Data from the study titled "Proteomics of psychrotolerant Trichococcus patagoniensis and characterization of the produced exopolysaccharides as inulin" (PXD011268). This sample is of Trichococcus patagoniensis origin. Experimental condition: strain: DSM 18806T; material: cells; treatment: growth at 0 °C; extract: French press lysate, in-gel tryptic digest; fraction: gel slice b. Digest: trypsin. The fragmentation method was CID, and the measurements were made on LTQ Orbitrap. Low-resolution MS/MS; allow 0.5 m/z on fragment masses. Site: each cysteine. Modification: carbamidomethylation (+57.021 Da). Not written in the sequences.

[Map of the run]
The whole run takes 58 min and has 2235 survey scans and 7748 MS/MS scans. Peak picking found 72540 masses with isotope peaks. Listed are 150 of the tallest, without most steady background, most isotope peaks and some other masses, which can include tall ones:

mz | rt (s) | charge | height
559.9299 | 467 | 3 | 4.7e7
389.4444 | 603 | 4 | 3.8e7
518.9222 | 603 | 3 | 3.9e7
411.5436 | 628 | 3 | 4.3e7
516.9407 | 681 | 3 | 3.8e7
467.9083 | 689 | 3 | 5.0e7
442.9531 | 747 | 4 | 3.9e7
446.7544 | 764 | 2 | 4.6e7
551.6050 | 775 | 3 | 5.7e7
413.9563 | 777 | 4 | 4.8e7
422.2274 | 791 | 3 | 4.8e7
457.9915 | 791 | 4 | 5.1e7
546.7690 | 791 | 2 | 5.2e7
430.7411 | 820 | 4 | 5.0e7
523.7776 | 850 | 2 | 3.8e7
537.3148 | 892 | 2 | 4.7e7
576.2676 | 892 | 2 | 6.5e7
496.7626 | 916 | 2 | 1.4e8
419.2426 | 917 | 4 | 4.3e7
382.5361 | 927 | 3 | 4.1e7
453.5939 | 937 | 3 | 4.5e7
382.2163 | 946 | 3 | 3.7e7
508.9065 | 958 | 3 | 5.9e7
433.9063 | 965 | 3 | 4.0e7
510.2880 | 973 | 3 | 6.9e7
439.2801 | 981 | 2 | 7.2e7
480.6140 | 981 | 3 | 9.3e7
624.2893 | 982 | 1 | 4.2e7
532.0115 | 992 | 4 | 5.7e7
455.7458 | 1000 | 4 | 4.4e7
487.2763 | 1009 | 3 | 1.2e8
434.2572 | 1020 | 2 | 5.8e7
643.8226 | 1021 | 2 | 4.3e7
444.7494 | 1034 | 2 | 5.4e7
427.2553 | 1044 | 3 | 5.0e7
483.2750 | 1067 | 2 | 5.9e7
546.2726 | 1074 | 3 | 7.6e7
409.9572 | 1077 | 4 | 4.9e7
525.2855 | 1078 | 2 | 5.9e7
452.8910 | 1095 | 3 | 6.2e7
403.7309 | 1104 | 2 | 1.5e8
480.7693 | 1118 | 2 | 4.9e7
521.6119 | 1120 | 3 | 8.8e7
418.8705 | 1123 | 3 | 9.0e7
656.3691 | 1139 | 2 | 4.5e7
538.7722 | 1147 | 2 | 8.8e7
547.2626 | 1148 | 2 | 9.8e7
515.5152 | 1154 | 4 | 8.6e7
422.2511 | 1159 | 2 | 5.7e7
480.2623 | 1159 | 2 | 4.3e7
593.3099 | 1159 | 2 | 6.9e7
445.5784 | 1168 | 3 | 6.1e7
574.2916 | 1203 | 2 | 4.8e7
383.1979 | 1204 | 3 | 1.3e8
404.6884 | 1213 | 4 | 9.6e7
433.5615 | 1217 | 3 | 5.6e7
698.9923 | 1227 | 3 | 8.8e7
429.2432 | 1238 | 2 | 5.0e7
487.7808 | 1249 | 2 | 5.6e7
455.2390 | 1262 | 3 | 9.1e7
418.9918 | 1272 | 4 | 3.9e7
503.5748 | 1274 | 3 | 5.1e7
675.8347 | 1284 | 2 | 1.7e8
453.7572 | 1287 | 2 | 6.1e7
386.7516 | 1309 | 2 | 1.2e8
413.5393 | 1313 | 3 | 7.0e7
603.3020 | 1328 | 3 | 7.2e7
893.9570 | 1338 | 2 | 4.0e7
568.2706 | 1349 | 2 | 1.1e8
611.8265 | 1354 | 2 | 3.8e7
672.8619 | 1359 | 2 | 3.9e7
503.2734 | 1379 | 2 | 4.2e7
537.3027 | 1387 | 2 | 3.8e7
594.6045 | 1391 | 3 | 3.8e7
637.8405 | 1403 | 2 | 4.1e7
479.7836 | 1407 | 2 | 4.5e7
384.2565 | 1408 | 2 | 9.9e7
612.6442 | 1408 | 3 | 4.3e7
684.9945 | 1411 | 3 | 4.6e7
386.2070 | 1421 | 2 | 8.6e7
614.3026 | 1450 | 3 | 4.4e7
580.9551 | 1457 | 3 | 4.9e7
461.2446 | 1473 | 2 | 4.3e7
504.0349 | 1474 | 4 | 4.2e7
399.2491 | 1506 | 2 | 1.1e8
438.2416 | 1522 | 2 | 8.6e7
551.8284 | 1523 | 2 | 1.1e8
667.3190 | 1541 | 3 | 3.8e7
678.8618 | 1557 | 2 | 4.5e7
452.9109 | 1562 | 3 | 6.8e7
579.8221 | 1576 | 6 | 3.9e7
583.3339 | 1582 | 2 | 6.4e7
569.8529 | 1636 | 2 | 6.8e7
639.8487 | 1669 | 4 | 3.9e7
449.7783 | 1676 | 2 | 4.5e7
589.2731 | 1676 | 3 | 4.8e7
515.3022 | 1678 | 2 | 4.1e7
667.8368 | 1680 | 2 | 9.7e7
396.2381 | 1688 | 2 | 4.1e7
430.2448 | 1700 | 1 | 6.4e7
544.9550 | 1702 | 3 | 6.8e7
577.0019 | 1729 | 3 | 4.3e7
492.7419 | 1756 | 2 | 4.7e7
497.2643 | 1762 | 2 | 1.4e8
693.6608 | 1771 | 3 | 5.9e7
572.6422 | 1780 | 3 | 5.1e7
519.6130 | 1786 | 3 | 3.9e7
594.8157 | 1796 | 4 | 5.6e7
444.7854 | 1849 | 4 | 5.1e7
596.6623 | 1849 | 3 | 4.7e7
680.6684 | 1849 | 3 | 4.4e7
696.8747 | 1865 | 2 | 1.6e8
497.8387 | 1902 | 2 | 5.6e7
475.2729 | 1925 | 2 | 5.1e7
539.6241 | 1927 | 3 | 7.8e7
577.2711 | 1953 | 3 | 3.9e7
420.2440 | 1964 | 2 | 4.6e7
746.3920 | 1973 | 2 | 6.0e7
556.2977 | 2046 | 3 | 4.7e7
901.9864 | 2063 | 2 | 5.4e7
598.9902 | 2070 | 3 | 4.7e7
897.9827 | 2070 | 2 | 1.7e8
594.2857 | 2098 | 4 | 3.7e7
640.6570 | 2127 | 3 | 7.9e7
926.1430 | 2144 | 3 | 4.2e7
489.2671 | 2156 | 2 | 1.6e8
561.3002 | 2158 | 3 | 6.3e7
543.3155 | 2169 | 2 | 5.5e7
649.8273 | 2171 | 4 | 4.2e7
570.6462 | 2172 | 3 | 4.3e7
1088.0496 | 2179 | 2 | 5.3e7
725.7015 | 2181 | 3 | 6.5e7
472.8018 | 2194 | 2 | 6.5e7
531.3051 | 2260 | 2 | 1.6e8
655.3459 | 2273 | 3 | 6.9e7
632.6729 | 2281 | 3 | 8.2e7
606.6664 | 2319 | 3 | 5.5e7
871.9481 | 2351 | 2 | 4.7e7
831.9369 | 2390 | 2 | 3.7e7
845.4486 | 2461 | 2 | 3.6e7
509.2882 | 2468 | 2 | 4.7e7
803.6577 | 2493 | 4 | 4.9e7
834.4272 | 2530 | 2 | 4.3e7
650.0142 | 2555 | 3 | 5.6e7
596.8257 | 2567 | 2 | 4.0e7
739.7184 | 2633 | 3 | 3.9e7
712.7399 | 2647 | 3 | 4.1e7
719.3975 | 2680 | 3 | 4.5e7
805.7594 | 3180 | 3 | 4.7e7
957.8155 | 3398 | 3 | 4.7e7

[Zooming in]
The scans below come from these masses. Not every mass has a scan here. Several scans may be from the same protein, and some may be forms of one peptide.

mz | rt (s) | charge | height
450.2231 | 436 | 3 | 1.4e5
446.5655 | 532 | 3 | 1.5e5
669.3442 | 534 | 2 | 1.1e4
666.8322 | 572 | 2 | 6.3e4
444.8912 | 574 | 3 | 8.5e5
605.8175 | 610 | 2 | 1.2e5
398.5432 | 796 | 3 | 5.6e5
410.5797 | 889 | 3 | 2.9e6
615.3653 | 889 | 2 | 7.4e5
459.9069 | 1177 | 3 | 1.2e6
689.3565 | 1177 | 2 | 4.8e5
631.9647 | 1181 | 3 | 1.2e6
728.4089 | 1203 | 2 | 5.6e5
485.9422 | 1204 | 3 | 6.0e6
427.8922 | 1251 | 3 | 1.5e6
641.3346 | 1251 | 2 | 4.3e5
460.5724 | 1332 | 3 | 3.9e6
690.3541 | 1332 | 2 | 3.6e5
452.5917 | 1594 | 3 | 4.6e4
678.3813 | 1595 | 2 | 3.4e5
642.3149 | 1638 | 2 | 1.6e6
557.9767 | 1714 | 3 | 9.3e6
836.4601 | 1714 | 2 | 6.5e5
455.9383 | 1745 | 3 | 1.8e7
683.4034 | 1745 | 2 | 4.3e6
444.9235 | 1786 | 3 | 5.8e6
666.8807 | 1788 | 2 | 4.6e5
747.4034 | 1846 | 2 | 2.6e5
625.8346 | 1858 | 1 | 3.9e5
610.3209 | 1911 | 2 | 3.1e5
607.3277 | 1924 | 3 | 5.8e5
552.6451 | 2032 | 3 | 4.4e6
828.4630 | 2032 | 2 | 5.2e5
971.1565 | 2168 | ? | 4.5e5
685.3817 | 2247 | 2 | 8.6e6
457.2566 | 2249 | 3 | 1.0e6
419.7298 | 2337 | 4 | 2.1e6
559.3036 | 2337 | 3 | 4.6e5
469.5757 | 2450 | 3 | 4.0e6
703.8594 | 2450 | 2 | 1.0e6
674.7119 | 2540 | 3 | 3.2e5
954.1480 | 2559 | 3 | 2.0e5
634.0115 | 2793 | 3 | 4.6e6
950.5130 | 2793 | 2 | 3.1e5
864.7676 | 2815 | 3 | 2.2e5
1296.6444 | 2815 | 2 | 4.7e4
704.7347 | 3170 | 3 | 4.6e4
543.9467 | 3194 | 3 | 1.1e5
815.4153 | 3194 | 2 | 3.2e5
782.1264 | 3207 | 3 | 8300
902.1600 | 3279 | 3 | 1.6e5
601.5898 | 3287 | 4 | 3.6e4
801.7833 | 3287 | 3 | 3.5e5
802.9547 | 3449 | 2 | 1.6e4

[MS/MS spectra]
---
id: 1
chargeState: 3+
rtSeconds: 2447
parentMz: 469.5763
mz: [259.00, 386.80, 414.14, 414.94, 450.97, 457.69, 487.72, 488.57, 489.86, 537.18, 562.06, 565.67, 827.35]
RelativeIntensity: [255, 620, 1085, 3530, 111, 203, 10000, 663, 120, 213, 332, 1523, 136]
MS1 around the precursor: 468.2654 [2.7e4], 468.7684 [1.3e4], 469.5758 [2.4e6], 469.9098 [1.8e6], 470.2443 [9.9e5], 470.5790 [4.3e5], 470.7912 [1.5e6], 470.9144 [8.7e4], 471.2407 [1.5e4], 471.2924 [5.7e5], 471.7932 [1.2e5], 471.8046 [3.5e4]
Putative IDs: {"EFGVFSELVSHR": "highly likely, 90%"}
Labelled peaks:
827.35 y7
414.14 y7 2+
487.72 y8 2+
537.18 y9 2+
565.67 y10 2+
259.00 b2-H2O

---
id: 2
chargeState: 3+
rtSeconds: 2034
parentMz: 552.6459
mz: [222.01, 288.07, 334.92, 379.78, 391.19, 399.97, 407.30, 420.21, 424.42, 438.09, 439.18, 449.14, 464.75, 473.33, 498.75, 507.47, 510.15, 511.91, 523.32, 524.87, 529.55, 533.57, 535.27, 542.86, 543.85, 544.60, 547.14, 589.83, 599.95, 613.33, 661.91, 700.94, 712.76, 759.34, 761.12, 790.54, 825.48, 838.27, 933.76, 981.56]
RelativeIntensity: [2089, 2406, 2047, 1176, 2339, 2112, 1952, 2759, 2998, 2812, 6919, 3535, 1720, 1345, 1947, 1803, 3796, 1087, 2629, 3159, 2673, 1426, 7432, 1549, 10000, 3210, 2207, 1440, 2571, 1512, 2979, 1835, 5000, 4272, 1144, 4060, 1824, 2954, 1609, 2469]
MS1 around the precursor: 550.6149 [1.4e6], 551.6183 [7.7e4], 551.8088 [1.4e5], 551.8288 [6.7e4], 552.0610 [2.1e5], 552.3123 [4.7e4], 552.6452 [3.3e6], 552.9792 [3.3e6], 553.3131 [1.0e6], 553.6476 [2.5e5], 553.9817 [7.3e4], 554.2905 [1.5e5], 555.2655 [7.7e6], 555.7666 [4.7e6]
Putative IDs: {"TGKIMEVPVGDALIGR": "highly likely, 90%"}
Labelled peaks:
449.14 y9 2+
498.75 y10 2+
759.34 b7
599.95 b12 2+
712.76 b14 2+

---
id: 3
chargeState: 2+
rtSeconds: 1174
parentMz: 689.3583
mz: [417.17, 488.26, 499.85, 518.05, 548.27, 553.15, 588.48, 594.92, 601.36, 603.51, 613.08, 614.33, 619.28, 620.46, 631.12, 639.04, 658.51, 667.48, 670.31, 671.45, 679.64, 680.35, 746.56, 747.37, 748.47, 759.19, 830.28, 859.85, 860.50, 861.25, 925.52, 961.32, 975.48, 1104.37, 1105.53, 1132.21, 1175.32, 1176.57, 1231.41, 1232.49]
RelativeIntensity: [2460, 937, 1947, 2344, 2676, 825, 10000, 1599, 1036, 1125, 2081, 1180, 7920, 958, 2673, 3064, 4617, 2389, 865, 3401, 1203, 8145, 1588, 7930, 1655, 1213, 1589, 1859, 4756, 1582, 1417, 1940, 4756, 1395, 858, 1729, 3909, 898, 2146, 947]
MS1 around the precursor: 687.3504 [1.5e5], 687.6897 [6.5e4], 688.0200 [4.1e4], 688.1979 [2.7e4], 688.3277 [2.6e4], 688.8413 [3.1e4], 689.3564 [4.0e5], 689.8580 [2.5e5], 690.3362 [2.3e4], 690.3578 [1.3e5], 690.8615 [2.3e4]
Putative IDs: {"TTAEDIKAMGNVK": "almost certain, 99%"}
Labelled peaks:
417.17 y4
548.27 y5
619.28 y6
747.37 y7
860.50 y8
975.48 y9
488.26 y9 2+
1104.37 y10
1175.32 y11
588.48 y11 2+
639.04 y12 2+
518.05 b5
631.12 b6
759.19 b7
830.28 b8
961.32 b9
1132.21 b11
1231.41 b12
613.08 b6-H2O
680.35 precursor-H2O 2+
620.46 y6 13C
748.47 y7 13C
1105.53 y10 13C
1232.49 b12 13C

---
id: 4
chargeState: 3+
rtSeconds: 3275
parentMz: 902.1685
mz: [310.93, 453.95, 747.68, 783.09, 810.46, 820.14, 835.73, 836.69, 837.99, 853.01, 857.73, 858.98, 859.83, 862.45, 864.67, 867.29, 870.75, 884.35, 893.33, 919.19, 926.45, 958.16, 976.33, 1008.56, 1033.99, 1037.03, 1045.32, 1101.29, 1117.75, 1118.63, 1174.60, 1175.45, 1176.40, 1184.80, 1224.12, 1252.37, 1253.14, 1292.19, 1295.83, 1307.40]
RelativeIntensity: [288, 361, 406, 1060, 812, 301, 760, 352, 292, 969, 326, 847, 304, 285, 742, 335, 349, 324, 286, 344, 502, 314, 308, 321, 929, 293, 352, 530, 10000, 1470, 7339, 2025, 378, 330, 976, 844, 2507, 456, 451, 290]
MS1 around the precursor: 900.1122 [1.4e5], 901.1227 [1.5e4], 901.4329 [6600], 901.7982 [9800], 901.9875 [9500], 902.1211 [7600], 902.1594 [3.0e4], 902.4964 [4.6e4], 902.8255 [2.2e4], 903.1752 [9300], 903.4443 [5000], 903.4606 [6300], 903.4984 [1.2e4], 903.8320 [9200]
Putative IDs: {"ISGVNPADISVLMVYVTQGKIAKTAE": "highly likely, 90%"}
Labelled peaks:
976.33 y18 2+
1033.99 y19 2+
1117.75 y21 2+
1174.60 y22 2+
1224.12 y23 2+
1253.14 y24 2+
864.67 y25 3+
1037.03 b20 2+
810.46 y23-H2O 3+
926.45 a10

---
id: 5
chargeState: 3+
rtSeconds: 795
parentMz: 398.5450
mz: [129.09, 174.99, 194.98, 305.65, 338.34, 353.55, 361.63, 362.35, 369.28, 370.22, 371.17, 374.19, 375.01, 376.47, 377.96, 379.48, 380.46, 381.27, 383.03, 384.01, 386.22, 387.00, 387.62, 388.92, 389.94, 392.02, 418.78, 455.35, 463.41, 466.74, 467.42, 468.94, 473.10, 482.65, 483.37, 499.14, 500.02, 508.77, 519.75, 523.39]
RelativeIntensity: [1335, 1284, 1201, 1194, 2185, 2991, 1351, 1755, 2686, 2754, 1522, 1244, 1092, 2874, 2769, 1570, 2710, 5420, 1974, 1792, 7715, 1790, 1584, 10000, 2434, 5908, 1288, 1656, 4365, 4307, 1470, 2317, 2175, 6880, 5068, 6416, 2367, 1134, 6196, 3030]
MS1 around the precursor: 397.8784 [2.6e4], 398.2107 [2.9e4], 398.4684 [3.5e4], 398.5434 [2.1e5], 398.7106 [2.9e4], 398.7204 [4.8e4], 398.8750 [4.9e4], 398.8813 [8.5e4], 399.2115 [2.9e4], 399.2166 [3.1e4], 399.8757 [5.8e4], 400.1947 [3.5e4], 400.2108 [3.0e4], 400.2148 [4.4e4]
Putative IDs: no peptide assigned

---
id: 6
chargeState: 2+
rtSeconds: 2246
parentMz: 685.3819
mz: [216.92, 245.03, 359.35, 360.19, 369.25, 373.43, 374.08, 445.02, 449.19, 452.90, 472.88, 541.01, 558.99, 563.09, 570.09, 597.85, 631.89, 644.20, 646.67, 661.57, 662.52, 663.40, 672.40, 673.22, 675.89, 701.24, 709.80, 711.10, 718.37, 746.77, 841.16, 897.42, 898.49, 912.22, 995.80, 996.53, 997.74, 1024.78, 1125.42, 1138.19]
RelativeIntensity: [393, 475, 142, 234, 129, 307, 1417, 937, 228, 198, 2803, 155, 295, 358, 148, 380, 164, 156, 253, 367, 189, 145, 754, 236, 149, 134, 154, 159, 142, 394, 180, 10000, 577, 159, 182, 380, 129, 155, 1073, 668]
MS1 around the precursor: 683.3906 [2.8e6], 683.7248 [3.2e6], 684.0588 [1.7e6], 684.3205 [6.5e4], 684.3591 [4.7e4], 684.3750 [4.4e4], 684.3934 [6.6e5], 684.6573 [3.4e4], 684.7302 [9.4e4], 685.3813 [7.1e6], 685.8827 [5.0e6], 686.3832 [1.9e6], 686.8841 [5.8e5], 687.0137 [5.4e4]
Putative IDs: {"IMEVPVGDALIGR": "almost certain, 99%"}
Labelled peaks:
897.42 y9
449.19 y9 2+
996.53 y10
1125.42 y11
563.09 y11 2+
245.03 b2
374.08 b3
472.88 b4
216.92 a2
445.02 a4
898.49 y9 13C

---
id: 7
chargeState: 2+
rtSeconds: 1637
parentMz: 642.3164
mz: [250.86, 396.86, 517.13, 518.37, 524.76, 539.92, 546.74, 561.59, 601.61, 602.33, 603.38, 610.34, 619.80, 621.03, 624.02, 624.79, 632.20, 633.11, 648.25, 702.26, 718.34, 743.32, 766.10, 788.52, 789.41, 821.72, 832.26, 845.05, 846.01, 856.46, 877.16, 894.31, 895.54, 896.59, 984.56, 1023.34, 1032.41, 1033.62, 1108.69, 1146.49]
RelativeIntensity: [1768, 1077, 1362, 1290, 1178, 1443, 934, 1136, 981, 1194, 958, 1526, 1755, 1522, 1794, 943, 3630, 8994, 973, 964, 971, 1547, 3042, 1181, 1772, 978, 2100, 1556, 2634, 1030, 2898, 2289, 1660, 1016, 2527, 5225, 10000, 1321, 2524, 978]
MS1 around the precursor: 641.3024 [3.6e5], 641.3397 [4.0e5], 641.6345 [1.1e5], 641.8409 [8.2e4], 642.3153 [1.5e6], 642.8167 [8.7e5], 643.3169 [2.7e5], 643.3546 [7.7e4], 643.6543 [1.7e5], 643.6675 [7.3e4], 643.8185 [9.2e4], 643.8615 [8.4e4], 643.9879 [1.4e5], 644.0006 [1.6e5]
Putative IDs: {"M[Oxidation]IEQFTELEK": "almost certain, 99%"}
Labelled peaks:
894.31 y7
1023.34 y8
602.33 y5-NH3
648.25 b5-NH3
766.10 y6 or b6
633.11 precursor-H2O 2+

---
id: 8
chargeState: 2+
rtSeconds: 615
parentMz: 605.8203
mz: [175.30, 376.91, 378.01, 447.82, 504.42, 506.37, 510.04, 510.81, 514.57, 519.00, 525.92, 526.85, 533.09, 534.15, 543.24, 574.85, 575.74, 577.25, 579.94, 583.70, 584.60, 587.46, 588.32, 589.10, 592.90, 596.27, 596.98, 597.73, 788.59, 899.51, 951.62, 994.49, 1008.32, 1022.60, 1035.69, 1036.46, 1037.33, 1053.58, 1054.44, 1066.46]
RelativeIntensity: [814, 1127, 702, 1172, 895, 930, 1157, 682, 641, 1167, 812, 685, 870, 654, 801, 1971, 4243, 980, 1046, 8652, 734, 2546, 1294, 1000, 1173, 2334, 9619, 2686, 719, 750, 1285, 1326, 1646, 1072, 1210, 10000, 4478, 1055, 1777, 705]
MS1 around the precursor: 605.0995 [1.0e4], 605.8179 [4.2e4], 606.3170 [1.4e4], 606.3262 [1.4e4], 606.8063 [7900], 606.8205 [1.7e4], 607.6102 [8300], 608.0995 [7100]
Putative IDs: unassigned

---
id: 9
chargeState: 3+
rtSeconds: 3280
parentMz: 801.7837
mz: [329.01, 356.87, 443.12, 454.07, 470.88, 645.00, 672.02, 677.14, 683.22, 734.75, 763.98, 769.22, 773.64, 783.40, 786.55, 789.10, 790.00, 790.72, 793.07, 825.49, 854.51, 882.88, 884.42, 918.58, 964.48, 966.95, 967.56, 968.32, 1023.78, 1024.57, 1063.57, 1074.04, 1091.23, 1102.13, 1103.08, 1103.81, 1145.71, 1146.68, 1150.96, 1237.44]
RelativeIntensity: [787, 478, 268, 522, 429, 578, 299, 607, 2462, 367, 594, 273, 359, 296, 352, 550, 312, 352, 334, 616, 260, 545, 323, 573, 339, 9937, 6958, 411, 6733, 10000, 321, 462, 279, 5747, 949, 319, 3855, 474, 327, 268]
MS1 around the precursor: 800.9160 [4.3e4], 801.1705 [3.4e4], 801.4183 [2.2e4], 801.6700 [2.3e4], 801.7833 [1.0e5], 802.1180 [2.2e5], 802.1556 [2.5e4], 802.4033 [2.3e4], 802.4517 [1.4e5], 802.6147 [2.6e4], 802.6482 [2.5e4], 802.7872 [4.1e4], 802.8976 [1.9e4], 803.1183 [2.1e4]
Relative to scan 4, the neutral mass is about 301.15 Da lighter. Moved by the same mass, divided by the ion's charge: scan 4's y18 2+ to 825.49 (y15 2+ here), y21 2+ to 966.95 (y18 2+ here), y22 2+ to 1023.78 (y19 2+ here), y24 2+ to 1102.13 (y21 2+ here).
Putative IDs: {"ISGVNPADISVLMVYVTQGKIAK": "highly likely, 90%"}
Labelled peaks:
769.22 y14 2+
825.49 y15 2+
918.58 y17 2+
966.95 y18 2+
1023.78 y19 2+
683.22 y19 3+
1102.13 y21 2+
1145.71 y22 2+

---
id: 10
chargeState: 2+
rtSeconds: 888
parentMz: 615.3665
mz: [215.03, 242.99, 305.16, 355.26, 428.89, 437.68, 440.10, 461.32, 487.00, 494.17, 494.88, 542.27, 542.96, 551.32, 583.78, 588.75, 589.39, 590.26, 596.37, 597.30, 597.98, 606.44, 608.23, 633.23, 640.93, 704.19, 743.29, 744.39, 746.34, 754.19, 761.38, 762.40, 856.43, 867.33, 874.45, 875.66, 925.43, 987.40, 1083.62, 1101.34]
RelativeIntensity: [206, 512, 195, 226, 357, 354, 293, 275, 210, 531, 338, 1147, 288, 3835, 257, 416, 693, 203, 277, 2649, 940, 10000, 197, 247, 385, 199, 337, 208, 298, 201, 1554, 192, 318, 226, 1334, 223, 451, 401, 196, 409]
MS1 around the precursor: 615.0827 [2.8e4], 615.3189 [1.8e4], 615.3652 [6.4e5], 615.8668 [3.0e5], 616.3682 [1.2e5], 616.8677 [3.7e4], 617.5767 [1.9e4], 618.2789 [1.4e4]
Putative IDs: {"ELIIGDRKTGK": "almost certain, 99%"}
Labelled peaks:
305.16 y3
589.39 y5
761.38 y7
874.45 y8
437.68 y8 2+
987.40 y9
494.17 y9 2+
551.32 y10 2+
242.99 b2
925.43 b8
743.29 y7-H2O
856.43 y8-H2O
215.03 a2
542.27 b10 2+ or y10-H2O 2+
606.44 precursor-H2O 2+
590.26 y5 13C
762.40 y7 13C

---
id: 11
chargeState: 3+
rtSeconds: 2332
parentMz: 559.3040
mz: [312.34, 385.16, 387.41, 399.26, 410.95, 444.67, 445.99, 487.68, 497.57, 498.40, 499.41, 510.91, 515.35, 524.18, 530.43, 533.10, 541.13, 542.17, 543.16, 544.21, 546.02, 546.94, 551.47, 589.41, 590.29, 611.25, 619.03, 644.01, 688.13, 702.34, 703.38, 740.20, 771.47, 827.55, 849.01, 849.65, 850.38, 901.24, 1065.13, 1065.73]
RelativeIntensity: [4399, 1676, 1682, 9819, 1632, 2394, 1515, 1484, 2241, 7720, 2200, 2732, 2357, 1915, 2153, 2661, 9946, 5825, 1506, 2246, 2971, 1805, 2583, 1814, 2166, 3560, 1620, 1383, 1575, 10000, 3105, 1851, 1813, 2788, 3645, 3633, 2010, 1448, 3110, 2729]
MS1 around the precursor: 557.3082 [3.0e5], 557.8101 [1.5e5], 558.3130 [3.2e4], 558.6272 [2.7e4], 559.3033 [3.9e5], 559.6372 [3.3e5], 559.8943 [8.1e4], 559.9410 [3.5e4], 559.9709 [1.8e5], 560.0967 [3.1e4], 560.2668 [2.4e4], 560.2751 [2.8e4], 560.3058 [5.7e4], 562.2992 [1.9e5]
Putative IDs: {"IREFGVFSELVSHR": "almost certain, 99%"}
Labelled peaks:
312.34 y2
498.40 y4
611.25 y5
740.20 y6
827.55 y7
487.68 y8 2+
702.34 b6
849.65 b7
1065.73 b9
590.29 b10 2+
399.26 y3 or b3
499.41 y4 13C
703.38 b6 13C

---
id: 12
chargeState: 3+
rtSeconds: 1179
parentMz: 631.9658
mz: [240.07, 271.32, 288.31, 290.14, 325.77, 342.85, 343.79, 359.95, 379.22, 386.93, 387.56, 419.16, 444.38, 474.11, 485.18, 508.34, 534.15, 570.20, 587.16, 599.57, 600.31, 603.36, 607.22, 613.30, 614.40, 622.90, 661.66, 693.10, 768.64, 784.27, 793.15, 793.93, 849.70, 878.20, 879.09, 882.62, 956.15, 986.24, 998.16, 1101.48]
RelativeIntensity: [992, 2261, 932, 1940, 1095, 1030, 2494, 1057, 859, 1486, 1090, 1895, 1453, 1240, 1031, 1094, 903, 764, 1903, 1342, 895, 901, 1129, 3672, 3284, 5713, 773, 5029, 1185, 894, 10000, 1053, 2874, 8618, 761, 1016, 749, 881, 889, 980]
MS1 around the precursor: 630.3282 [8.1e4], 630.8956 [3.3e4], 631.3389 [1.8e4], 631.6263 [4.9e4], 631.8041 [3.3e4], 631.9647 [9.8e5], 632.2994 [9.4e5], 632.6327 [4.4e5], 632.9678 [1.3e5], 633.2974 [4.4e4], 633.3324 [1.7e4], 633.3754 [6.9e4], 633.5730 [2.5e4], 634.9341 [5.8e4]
Putative IDs: {"HGIAEERTPEGDDFYR as its M+2 isotope": "almost certain, 99%"}
Labelled peaks:
485.18 y3
600.31 y4
386.93 y6 2+
419.16 y10 3+
693.10 y11 2+
849.70 y14 2+
878.20 y15 2+
379.22 b4
508.34 b5
290.14 b3-H2O
793.15 y13 2+ or b7

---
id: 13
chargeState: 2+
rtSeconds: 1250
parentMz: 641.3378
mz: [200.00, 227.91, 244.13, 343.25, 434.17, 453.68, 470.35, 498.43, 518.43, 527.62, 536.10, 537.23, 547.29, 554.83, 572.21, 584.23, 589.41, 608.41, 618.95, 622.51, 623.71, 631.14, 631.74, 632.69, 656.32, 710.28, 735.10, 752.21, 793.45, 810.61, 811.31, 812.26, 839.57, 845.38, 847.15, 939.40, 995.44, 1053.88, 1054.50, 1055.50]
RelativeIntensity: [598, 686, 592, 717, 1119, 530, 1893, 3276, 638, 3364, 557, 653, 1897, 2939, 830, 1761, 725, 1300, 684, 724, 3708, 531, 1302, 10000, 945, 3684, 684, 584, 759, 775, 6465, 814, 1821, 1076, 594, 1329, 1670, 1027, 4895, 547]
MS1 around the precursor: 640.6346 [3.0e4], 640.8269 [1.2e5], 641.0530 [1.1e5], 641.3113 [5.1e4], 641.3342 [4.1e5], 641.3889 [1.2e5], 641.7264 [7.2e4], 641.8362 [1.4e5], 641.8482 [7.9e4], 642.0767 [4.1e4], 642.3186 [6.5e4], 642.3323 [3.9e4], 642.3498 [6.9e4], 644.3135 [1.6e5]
Putative IDs: {"NIDKTYIQMR": "almost certain, 99%"}
Labelled peaks:
434.17 y3
547.29 y4
710.28 y5
811.31 y6
939.40 y7
470.35 y7 2+
1054.50 y8
527.62 y8 2+
584.23 y9 2+
227.91 b2
343.25 b3
572.21 b5
793.45 y6-H2O
200.00 a2
632.69 precursor-H2O 2+
812.26 y6 13C
1055.50 y8 13C

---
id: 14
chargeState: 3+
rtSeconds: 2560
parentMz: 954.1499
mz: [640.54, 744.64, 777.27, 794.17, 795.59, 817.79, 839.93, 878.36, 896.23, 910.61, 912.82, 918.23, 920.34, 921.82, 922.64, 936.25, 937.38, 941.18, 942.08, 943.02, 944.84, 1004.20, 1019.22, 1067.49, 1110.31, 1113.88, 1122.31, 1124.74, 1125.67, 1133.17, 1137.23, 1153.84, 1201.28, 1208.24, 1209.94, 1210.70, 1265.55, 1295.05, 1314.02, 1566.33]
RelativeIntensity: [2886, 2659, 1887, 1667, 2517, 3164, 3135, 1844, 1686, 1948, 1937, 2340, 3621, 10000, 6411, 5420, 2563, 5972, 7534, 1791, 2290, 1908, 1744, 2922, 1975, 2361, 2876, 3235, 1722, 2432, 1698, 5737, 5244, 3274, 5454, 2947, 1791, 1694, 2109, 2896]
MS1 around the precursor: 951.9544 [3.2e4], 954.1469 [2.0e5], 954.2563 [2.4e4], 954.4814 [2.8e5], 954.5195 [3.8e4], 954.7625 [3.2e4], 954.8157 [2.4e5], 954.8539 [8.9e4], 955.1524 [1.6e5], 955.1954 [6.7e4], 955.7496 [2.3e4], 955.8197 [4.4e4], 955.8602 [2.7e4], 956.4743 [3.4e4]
Putative IDs: {"QQEAALAALQQAENSVDTNTTVETLSK": "about even, 60%", "none of these": "about even, 40%"}
Labelled peaks:
878.36 y8
1314.02 b25 2+
817.79 b16-H2O 2+
777.27 y7 or b15 2+

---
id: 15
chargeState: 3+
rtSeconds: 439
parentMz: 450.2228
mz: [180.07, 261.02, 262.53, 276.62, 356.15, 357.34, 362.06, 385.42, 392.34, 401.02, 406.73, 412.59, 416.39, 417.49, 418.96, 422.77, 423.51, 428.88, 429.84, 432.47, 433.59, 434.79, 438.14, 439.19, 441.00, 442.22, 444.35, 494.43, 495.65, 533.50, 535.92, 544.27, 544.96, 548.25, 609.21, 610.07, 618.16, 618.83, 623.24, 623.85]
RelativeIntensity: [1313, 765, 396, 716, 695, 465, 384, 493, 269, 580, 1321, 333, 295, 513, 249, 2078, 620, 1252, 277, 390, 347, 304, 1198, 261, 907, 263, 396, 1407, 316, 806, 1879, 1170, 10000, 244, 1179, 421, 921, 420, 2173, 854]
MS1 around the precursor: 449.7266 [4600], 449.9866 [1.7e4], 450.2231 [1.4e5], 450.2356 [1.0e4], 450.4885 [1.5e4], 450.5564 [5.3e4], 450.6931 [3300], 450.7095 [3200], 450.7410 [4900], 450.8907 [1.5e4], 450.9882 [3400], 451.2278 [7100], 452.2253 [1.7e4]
Putative IDs: {"LM[Oxidation]TGEEKPQSGR": "almost certain, 98%"}
Labelled peaks:
544.27 y5
494.43 y9 2+
544.96 y10 2+
618.16 y11 2+
261.02 b2
362.06 b3
548.25 b5
535.92 y10-H2O 2+

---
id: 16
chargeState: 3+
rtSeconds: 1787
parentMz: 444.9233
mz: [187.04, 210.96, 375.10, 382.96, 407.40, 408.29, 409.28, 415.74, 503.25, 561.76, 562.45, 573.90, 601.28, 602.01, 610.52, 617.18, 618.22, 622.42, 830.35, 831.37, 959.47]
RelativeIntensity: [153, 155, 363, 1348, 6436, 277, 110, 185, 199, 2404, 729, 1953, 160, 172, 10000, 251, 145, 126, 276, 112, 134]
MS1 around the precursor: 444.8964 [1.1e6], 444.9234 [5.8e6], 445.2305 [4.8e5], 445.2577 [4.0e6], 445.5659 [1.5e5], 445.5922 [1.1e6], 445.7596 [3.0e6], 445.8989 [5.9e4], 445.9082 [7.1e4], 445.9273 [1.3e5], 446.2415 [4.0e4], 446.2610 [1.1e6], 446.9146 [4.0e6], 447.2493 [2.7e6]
Putative IDs: {"IPYEVLDKISR": "almost certain, 99%"}
Labelled peaks:
375.10 y3
618.22 y5
959.47 y8
561.76 y9 2+
610.52 y10 2+
407.40 y10 3+

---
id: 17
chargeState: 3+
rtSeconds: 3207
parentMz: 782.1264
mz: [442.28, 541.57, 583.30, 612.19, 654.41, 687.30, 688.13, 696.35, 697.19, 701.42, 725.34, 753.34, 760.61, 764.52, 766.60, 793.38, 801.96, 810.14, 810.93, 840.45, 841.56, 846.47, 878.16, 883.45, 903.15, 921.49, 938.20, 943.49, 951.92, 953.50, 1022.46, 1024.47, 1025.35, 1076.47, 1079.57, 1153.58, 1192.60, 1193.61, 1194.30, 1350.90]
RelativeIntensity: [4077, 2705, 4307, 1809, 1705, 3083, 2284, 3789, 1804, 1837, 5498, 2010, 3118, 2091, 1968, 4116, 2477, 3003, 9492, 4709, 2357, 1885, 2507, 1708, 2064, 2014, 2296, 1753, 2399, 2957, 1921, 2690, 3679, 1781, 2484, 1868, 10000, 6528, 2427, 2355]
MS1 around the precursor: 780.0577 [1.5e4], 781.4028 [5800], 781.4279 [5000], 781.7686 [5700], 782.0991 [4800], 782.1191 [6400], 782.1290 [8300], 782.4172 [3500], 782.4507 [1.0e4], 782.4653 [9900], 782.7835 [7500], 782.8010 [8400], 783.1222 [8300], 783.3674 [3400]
Putative IDs: {"[Gln->pyro-Glu]-QSVREPLQTGLKALDALVPIGR": "highly likely, 90%"}
Labelled peaks:
442.28 y4
654.41 y6
725.34 y7
840.45 y8
953.50 y9
583.30 b5
793.38 b7
921.49 b8
1022.46 b9
1079.57 b10
1192.60 b11
696.35 b13 2+
753.34 b14 2+
810.93 b15 2+
951.92 b18 2+
687.30 b13-H2O 2+
943.49 b18-NH3 2+ or b18-H2O 2+
1024.47 y10 or y19 2+
841.56 y8 13C
1193.61 b11 13C

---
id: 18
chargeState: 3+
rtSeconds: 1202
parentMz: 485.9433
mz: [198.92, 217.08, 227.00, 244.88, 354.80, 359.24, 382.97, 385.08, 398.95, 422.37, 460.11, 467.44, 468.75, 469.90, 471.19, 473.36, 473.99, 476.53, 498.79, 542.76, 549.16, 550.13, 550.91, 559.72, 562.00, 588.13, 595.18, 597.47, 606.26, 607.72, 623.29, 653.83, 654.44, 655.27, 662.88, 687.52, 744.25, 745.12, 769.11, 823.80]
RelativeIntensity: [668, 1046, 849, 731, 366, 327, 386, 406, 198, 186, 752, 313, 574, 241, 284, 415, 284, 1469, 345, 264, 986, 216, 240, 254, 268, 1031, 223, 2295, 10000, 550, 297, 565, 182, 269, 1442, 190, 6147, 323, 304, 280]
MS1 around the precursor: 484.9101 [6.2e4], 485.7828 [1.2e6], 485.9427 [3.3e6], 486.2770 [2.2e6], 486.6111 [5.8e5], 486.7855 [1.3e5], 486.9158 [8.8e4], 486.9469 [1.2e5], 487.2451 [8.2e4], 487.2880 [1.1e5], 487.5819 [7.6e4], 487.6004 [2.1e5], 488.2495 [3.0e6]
Putative IDs: {"MLNTGKGPAVQALR": "highly likely, 90%"}
Labelled peaks:
498.79 y10 2+
606.26 y12 2+
662.88 y13 2+
460.11 b4
597.47 y12-H2O 2+
227.00 b2-H2O
217.08 a2
549.16 b11 2+ or y11 2+

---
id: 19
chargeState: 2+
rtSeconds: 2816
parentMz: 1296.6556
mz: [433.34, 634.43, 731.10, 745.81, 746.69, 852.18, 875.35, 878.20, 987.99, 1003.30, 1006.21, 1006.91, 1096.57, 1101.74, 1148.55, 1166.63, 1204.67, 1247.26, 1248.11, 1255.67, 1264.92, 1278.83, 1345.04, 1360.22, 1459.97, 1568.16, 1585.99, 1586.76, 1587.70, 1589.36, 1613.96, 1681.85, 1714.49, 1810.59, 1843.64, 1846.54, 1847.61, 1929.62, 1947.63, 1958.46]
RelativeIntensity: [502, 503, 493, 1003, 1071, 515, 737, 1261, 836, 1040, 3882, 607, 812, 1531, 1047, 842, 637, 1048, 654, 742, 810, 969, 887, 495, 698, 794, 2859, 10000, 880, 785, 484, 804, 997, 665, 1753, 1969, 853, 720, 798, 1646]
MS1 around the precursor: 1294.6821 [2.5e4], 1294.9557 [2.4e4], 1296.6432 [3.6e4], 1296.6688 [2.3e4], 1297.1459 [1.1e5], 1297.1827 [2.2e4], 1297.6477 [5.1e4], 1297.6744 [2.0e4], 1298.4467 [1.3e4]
Putative IDs: {"IFELMDEQPELDEGTVTLVNATK": "almost certain, 99%"}
Labelled peaks:
1003.30 y10
1247.26 y12
1586.76 y15
1714.49 y16
1843.64 y17
1958.46 y18
1101.74 y20 2+
1166.63 y21 2+
878.20 b7
1006.21 b8
1589.36 b13
1846.54 b16
1947.63 b17
731.10 b6-H2O
987.99 b8-H2O
1929.62 b17-H2O
1248.11 y12 13C
1587.70 y15 13C
1847.61 b16 13C

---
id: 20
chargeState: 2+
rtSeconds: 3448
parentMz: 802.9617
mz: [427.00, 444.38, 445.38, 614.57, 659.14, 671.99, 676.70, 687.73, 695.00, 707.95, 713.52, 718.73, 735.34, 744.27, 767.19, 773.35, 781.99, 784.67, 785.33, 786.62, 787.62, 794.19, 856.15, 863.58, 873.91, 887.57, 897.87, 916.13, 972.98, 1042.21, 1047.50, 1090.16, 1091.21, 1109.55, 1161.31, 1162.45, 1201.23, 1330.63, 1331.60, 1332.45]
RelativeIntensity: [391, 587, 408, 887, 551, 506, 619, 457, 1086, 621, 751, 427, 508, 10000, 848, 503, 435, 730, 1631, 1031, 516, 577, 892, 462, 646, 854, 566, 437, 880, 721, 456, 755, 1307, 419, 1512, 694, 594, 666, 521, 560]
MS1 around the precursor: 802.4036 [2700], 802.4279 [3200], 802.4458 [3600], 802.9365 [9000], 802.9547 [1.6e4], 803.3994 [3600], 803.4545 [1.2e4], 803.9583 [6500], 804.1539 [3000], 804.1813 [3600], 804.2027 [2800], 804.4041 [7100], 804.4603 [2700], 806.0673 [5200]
Putative IDs: {"SSFGTDLLAVVAGLRV": "almost certain, 99%"}
Labelled peaks:
444.38 y4
614.57 y6
713.52 y7
784.67 y8
744.27 b15 2+
794.19 precursor-H2O 2+

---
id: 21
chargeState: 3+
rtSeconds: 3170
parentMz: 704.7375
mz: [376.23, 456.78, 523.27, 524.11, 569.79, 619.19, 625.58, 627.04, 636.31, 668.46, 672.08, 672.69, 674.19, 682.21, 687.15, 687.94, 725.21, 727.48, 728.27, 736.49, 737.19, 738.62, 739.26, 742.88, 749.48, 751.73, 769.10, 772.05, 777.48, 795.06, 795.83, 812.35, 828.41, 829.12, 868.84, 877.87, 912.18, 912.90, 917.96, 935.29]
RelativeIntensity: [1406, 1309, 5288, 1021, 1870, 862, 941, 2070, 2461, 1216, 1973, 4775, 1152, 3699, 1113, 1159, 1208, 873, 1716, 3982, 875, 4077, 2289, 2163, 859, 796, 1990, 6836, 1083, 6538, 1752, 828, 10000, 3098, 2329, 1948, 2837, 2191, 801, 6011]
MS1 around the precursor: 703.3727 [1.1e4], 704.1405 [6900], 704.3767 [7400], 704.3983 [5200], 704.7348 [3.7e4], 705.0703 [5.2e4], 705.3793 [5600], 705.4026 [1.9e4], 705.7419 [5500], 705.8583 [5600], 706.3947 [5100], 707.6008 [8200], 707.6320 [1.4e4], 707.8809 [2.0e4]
Putative IDs: {"LEDVLAQPIDRILLFSGGR": "almost certain, 99%"}
Labelled peaks:
376.23 y4
523.27 y5
636.31 y6
749.48 y7
672.69 y12 2+
736.49 y13 2+
772.05 y14 2+
828.41 y15 2+
877.87 y16 2+
935.29 y17 2+
682.21 b12 2+
739.26 b13 2+
912.90 b16 2+
868.84 b15 2+ or y16-H2O 2+
524.11 y5 13C

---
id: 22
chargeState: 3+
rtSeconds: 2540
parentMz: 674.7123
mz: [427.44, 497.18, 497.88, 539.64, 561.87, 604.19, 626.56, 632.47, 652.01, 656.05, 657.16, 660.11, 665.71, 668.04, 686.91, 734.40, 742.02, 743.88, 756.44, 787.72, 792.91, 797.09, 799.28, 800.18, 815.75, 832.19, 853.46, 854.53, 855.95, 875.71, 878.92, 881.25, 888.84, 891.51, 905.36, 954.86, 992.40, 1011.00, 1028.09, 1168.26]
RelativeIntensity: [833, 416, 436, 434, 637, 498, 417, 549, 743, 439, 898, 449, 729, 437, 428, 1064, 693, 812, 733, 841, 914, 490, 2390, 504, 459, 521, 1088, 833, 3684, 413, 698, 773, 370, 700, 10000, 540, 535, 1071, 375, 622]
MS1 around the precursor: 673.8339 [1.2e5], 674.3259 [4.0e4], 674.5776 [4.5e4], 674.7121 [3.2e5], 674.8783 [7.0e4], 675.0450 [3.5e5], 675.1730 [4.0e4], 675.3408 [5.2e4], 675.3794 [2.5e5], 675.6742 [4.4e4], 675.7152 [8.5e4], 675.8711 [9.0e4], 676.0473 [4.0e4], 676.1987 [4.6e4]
Putative IDs: {"IVVLDFGSQYNQLITRR": "highly likely, 90%"}
Labelled peaks:
742.02 y12 2+
799.28 y13 2+
855.95 y14 2+
905.36 y15 2+
561.87 b10 2+

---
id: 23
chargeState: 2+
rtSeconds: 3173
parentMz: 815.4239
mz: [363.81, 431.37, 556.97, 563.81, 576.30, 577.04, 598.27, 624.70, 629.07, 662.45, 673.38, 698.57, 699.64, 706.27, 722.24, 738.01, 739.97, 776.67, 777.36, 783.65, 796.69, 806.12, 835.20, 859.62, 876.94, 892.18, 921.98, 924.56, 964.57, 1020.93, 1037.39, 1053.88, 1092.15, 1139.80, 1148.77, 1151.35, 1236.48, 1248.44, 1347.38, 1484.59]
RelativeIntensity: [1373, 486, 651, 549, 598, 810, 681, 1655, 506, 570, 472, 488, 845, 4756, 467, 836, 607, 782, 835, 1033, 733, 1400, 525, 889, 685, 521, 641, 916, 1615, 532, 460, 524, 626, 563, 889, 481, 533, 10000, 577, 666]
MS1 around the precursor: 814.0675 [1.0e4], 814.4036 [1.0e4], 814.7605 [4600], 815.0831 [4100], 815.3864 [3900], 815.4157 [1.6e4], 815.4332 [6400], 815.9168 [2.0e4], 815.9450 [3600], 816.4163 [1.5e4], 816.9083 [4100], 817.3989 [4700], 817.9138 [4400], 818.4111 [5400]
Putative IDs: {"MSYPNLFSIISETK": "highly likely, 90%"}
Labelled peaks:
577.04 y5
777.36 y7
924.56 y8
1037.39 y9
1248.44 y11
624.70 y11 2+
706.27 b6
673.38 y6-NH3
835.20 b7-H2O
1148.77 b10-H2O
1236.48 b11-NH3
806.12 precursor-H2O 2+

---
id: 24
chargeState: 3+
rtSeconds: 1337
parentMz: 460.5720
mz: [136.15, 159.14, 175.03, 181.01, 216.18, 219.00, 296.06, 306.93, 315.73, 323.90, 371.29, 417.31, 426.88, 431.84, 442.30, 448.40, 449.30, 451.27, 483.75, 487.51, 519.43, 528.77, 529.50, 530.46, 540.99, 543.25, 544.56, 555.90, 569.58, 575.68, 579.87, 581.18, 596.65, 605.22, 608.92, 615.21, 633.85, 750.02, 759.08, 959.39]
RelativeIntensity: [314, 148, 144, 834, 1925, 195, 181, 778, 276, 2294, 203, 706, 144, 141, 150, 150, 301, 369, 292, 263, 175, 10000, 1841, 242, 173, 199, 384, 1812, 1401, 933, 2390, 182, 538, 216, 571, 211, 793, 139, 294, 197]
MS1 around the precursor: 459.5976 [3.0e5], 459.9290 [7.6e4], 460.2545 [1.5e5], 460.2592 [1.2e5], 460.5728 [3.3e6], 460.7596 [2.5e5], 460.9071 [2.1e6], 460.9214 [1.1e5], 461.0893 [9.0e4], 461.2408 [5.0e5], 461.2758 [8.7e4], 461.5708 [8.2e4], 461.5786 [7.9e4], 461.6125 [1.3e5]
Putative IDs: {"YCPSIEDKIVR": "almost certain, 99%"}
Labelled peaks:
315.73 y5 2+
528.77 y9 2+
608.92 y10 2+
323.90 b2
371.29 y6-H2O 2+

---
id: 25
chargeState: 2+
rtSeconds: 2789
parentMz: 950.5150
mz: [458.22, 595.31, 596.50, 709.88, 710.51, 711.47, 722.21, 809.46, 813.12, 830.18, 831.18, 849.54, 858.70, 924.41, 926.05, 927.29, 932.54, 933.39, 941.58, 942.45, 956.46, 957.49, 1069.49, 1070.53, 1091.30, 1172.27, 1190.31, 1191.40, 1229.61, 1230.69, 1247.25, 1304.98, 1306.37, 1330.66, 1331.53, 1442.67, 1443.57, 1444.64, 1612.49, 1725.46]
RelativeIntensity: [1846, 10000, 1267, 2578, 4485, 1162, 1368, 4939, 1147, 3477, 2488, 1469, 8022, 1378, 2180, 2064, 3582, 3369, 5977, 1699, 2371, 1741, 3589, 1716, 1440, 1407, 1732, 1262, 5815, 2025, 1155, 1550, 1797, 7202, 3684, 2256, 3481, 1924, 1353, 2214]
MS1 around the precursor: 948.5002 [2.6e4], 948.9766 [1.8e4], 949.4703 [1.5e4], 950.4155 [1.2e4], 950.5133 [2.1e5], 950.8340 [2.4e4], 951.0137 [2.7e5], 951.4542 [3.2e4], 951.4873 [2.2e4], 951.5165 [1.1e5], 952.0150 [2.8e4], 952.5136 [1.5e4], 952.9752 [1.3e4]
Putative IDs: {"AIGSQLTCIFVDHGLLR": "almost certain, 99%"}
Labelled peaks:
458.22 y4
595.31 y5
710.51 y6
809.46 y7
956.46 y8
1069.49 y9
1229.61 y10
1330.66 y11
1443.57 y12
830.18 y14 2+
858.70 y15 2+
1442.67 b13
849.54 y15-H2O 2+
722.21 y12 2+ or b13 2+
941.58 precursor-H2O 2+
596.50 y5 13C
711.47 y6 13C
957.49 y8 13C
1070.53 y9 13C
1230.69 y10 13C
1331.53 y11 13C
1444.64 y12 13C

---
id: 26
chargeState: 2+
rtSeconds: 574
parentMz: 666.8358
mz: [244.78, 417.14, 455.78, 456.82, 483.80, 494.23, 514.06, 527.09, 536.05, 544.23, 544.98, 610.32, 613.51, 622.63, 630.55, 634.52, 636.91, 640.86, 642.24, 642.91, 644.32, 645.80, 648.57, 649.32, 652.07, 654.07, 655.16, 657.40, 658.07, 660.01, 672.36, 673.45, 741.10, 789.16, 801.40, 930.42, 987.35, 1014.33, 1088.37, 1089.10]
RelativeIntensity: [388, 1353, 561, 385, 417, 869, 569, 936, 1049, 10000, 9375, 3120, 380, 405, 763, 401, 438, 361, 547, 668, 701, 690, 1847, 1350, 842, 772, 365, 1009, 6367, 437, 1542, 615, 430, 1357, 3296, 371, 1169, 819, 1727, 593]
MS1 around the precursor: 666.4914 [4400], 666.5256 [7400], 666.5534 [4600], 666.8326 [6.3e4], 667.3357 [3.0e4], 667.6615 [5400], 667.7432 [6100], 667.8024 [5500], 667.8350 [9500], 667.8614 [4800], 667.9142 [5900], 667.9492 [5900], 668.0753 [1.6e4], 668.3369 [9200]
Compared with scan 15, the neutral mass is about 15.99 Da lighter. Shared peaks include that scan's y5 and y9 2+. Moved by the same mass, divided by the ion's charge: that scan's y11 2+ to 610.32.
Putative IDs: {"LMTGEEKPQSGR": "almost certain, 99%"}
Labelled peaks:
544.23 y5
672.36 y6
801.40 y7
930.42 y8
987.35 y9
494.23 y9 2+
1088.37 y10
610.32 y11 2+
789.16 b7
1014.33 b9
527.09 y5-NH3
514.06 b5-H2O
658.07 precursor-H2O 2+
673.45 y6 13C

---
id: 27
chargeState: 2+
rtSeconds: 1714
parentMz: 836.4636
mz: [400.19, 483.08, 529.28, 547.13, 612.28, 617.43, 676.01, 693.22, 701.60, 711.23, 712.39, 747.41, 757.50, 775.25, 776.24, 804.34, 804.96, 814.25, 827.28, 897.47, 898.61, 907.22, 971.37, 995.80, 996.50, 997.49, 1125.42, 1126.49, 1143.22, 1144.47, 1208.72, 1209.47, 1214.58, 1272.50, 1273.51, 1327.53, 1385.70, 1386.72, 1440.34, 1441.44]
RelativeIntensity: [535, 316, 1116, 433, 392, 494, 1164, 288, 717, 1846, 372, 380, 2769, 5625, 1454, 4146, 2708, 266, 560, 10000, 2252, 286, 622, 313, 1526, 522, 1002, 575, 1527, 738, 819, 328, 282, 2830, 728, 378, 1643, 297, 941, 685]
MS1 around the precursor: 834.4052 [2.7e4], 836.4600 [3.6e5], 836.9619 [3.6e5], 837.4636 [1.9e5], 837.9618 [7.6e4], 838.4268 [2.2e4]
Relative to scan 6, this peptide measures about 302.16 Da heavier. The peaks in common include that scan's y9 and y10. Shifted by that mass: scan 6's b2 to 547.13 (b5 here), b3 to 676.01 (b6 here), b4 to 775.25 (b7 here).
Putative IDs: {"TGKIM[Oxidation]EVPVGDALIGR": "almost certain, 99%"}
Labelled peaks:
529.28 y5
897.47 y9
996.50 y10
1272.50 y12
1385.70 y13
693.22 y13 2+
757.50 y14 2+
400.19 b4
547.13 b5
676.01 b6
775.25 b7
971.37 b9
1143.22 b11
1214.58 b12
1327.53 b13
1440.34 b14
747.41 a7
1125.42 y11 or b11-H2O
827.28 precursor-H2O 2+
776.24 b7 13C
898.61 y9 13C
997.49 y10 13C
1273.51 y12 13C
1386.72 y13 13C
1441.44 b14 13C

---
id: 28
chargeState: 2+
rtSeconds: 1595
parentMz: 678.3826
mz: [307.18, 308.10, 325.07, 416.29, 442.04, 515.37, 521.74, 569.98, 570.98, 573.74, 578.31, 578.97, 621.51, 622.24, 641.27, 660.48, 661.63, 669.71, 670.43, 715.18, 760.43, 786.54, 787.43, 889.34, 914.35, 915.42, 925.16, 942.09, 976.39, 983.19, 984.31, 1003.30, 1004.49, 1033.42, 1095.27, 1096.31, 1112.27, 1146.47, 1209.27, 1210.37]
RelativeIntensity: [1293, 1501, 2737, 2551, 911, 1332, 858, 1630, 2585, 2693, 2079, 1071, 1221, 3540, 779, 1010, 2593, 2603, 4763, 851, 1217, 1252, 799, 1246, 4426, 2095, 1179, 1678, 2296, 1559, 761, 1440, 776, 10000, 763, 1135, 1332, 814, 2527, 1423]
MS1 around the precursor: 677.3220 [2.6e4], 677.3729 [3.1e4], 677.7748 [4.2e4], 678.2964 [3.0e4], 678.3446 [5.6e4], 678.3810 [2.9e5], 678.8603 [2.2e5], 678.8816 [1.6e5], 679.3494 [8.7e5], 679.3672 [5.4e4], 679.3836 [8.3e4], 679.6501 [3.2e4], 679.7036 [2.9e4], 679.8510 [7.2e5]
Putative IDs: {"AELQQADQVLIK": "almost certain, 99%"}
Labelled peaks:
715.18 y6
914.35 y8
521.74 y9 2+
578.31 y10 2+
442.04 b4
569.98 b5
641.27 b6
983.19 b9
1096.31 b10
1209.27 b11
915.42 y8 13C
984.31 b9 13C
1210.37 b11 13C

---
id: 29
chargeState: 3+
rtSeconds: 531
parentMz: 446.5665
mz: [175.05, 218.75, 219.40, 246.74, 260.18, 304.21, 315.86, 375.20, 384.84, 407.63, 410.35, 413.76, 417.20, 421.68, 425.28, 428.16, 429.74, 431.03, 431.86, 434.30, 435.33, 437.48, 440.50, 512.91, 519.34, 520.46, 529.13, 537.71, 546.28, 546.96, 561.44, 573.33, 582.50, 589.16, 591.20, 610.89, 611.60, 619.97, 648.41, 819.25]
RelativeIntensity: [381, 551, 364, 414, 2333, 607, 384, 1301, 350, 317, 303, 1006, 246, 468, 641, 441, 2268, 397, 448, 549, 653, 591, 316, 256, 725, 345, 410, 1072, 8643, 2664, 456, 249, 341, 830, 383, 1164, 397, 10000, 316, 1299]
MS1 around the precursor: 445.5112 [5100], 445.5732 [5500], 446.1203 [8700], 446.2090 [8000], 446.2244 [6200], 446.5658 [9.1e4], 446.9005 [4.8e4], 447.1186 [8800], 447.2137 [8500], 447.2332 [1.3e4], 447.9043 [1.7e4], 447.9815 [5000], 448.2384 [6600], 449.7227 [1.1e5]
Putative IDs: {"VFGRETESKER": "almost certain, 99%"}
Labelled peaks:
175.05 y1
519.34 y4
260.18 y4 2+
375.20 y6 2+
546.28 y9 2+
619.97 y10 2+
413.76 y10 3+
589.16 b5
819.25 b7
610.89 y10-H2O 2+
537.71 y9-NH3 2+ or y9-H2O 2+

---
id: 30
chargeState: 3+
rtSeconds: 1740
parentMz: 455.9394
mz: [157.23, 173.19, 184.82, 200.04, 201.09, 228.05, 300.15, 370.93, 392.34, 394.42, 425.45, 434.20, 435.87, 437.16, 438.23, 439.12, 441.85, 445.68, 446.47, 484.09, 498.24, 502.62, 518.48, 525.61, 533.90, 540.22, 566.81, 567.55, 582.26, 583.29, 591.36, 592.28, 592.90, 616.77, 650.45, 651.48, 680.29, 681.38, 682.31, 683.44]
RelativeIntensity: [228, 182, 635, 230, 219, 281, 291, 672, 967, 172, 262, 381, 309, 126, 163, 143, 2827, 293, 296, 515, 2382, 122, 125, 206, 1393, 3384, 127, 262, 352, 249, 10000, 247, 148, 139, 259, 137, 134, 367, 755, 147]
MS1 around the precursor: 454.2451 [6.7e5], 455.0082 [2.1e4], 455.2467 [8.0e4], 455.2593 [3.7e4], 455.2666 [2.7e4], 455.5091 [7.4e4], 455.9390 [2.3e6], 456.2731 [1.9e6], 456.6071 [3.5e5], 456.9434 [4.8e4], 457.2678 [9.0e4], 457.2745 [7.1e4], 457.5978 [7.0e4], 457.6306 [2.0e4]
Putative IDs: {"ALDALVPIGRGQR": "almost certain, 99%"}
Labelled peaks:
392.34 y7 2+
441.85 y8 2+
498.24 y9 2+
533.90 y10 2+
591.36 y11 2+
184.82 b2
300.15 b3
370.93 b4
484.09 b5
680.29 b7

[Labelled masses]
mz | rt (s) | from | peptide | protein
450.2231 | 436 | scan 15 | LM[Oxidation]TGEEKPQSGR | Energy-coupling factor transport system ATP-binding protein (A0A2T5IMR6)
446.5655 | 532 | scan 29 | VFGRETESKER | ATP-binding cassette subfamily B protein (A0A2T5IPP5)
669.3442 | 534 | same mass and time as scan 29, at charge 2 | VFGRETESKER | ATP-binding cassette subfamily B protein (A0A2T5IPP5)
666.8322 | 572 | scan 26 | LMTGEEKPQSGR | Energy-coupling factor transport system ATP-binding protein (A0A2T5IMR6)
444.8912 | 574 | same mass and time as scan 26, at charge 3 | LMTGEEKPQSGR | Energy-coupling factor transport system ATP-binding protein (A0A2T5IMR6)
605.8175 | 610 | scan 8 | unknown | -
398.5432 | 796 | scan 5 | unknown | -
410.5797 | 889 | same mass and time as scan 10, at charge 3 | ELIIGDRKTGK | atpA
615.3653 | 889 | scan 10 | ELIIGDRKTGK | atpA
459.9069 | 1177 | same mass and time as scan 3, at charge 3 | TTAEDIKAMGNVK | guaA
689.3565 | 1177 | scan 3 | TTAEDIKAMGNVK | guaA
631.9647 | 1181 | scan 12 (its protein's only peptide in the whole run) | HGIAEERTPEGDDFYR as its M+2 isotope | Phosphohistidine phosphatase SixA (A0A2T5IJW8) (rests on one peptide)
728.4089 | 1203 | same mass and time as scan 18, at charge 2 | MLNTGKGPAVQALR | mnmG
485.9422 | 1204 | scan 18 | MLNTGKGPAVQALR | mnmG
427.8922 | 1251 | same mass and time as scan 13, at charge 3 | NIDKTYIQMR | mnmG
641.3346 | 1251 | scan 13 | NIDKTYIQMR | mnmG
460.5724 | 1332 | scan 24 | YCPSIEDKIVR | mnmG
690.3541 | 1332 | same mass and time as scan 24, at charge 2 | YCPSIEDKIVR | mnmG
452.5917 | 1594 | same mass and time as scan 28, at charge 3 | AELQQADQVLIK | murF
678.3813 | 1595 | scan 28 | AELQQADQVLIK | murF
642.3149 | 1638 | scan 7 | M[Oxidation]IEQFTELEK | guaA
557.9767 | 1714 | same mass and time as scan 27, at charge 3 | TGKIM[Oxidation]EVPVGDALIGR | atpA
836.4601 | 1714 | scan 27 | TGKIM[Oxidation]EVPVGDALIGR | atpA
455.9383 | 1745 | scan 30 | ALDALVPIGRGQR | atpA
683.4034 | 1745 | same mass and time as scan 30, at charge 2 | ALDALVPIGRGQR | atpA
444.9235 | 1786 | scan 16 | IPYEVLDKISR | guaA
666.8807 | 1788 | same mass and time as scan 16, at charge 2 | IPYEVLDKISR | guaA
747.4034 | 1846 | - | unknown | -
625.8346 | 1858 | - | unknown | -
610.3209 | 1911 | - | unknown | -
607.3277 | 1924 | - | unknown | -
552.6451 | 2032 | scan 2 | TGKIMEVPVGDALIGR | atpA
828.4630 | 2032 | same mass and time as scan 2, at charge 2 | TGKIMEVPVGDALIGR | atpA
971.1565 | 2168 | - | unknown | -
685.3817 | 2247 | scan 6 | IMEVPVGDALIGR | atpA
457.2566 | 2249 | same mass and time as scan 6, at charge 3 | IMEVPVGDALIGR | atpA
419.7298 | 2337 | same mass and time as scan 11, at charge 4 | IREFGVFSELVSHR | guaA
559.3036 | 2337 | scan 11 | IREFGVFSELVSHR | guaA
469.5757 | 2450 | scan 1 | EFGVFSELVSHR | guaA
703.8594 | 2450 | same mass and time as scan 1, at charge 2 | EFGVFSELVSHR | guaA
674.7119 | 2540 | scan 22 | IVVLDFGSQYNQLITRR | guaA
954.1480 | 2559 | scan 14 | QQEAALAALQQAENSVDTNTTVETLSK (uncertain) | ATP-binding cassette subfamily F protein 3 (A0A2T5I8A9), if the peptide is right
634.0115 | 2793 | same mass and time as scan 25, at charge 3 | AIGSQLTCIFVDHGLLR | guaA
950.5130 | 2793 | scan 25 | AIGSQLTCIFVDHGLLR | guaA
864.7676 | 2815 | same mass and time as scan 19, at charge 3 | IFELMDEQPELDEGTVTLVNATK | ATP-binding cassette subfamily B protein (A0A2T5IPP5)
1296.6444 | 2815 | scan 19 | IFELMDEQPELDEGTVTLVNATK | ATP-binding cassette subfamily B protein (A0A2T5IPP5)
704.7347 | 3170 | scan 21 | LEDVLAQPIDRILLFSGGR | Energy-coupling factor transport system ATP-binding protein (A0A2T5IMR6)
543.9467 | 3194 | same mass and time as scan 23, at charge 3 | MSYPNLFSIISETK | atpA
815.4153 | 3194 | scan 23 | MSYPNLFSIISETK | atpA
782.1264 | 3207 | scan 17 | [Gln->pyro-Glu]-QSVREPLQTGLKALDALVPIGR | atpA
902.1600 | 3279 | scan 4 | ISGVNPADISVLMVYVTQGKIAKTAE | mnmG
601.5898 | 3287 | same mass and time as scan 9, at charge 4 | ISGVNPADISVLMVYVTQGKIAK | mnmG
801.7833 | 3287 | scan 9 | ISGVNPADISVLMVYVTQGKIAK | mnmG
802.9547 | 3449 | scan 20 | SSFGTDLLAVVAGLRV | murF

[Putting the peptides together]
- Scans 1, 3, 7, 11, 16, 22 and 25: 7 peptides of GMP synthase [glutamine-hydrolyzing] (guaA, A0A2T5IMV0). These scans cover residues 1-54, 245-261 and 480-490 of its 517 residues.
- Scans 2, 6, 10, 17, 23, 27 and 30: 6 peptides of ATP synthase subunit alpha (atpA, A0A2T5IN56). These scans cover residues 91-106, 140-175 and 466-479 of its 503 residues.
- Scans 4, 9, 13, 18 and 24: 5 peptides of tRNA uridine 5-carboxymethylaminomethyl modification enzyme MnmG (mnmG, A0A2T5IIG2). These scans cover residues 75-98, 279-289 and 606-631 of its 631 residues.
- Scans 15, 21 and 26: 2 peptides of Energy-coupling factor transport system ATP-binding protein (C8U37_1058, A0A2T5IMR6). These scans cover residues 204-222 and 346-357 of its 567 residues.
- Scans 19 and 29: 2 peptides of ATP-binding cassette subfamily B protein (C8U37_103190, A0A2T5IPP5). These scans cover residues 231-241 and 332-354 of its 628 residues.
- Scans 20 and 28: 2 peptides of UDP-N-acetylmuramoyl-tripeptide--D-alanyl-D-alanine ligase (murF, A0A2T5IF31). These scans cover residues 431-458 of its 458 residues.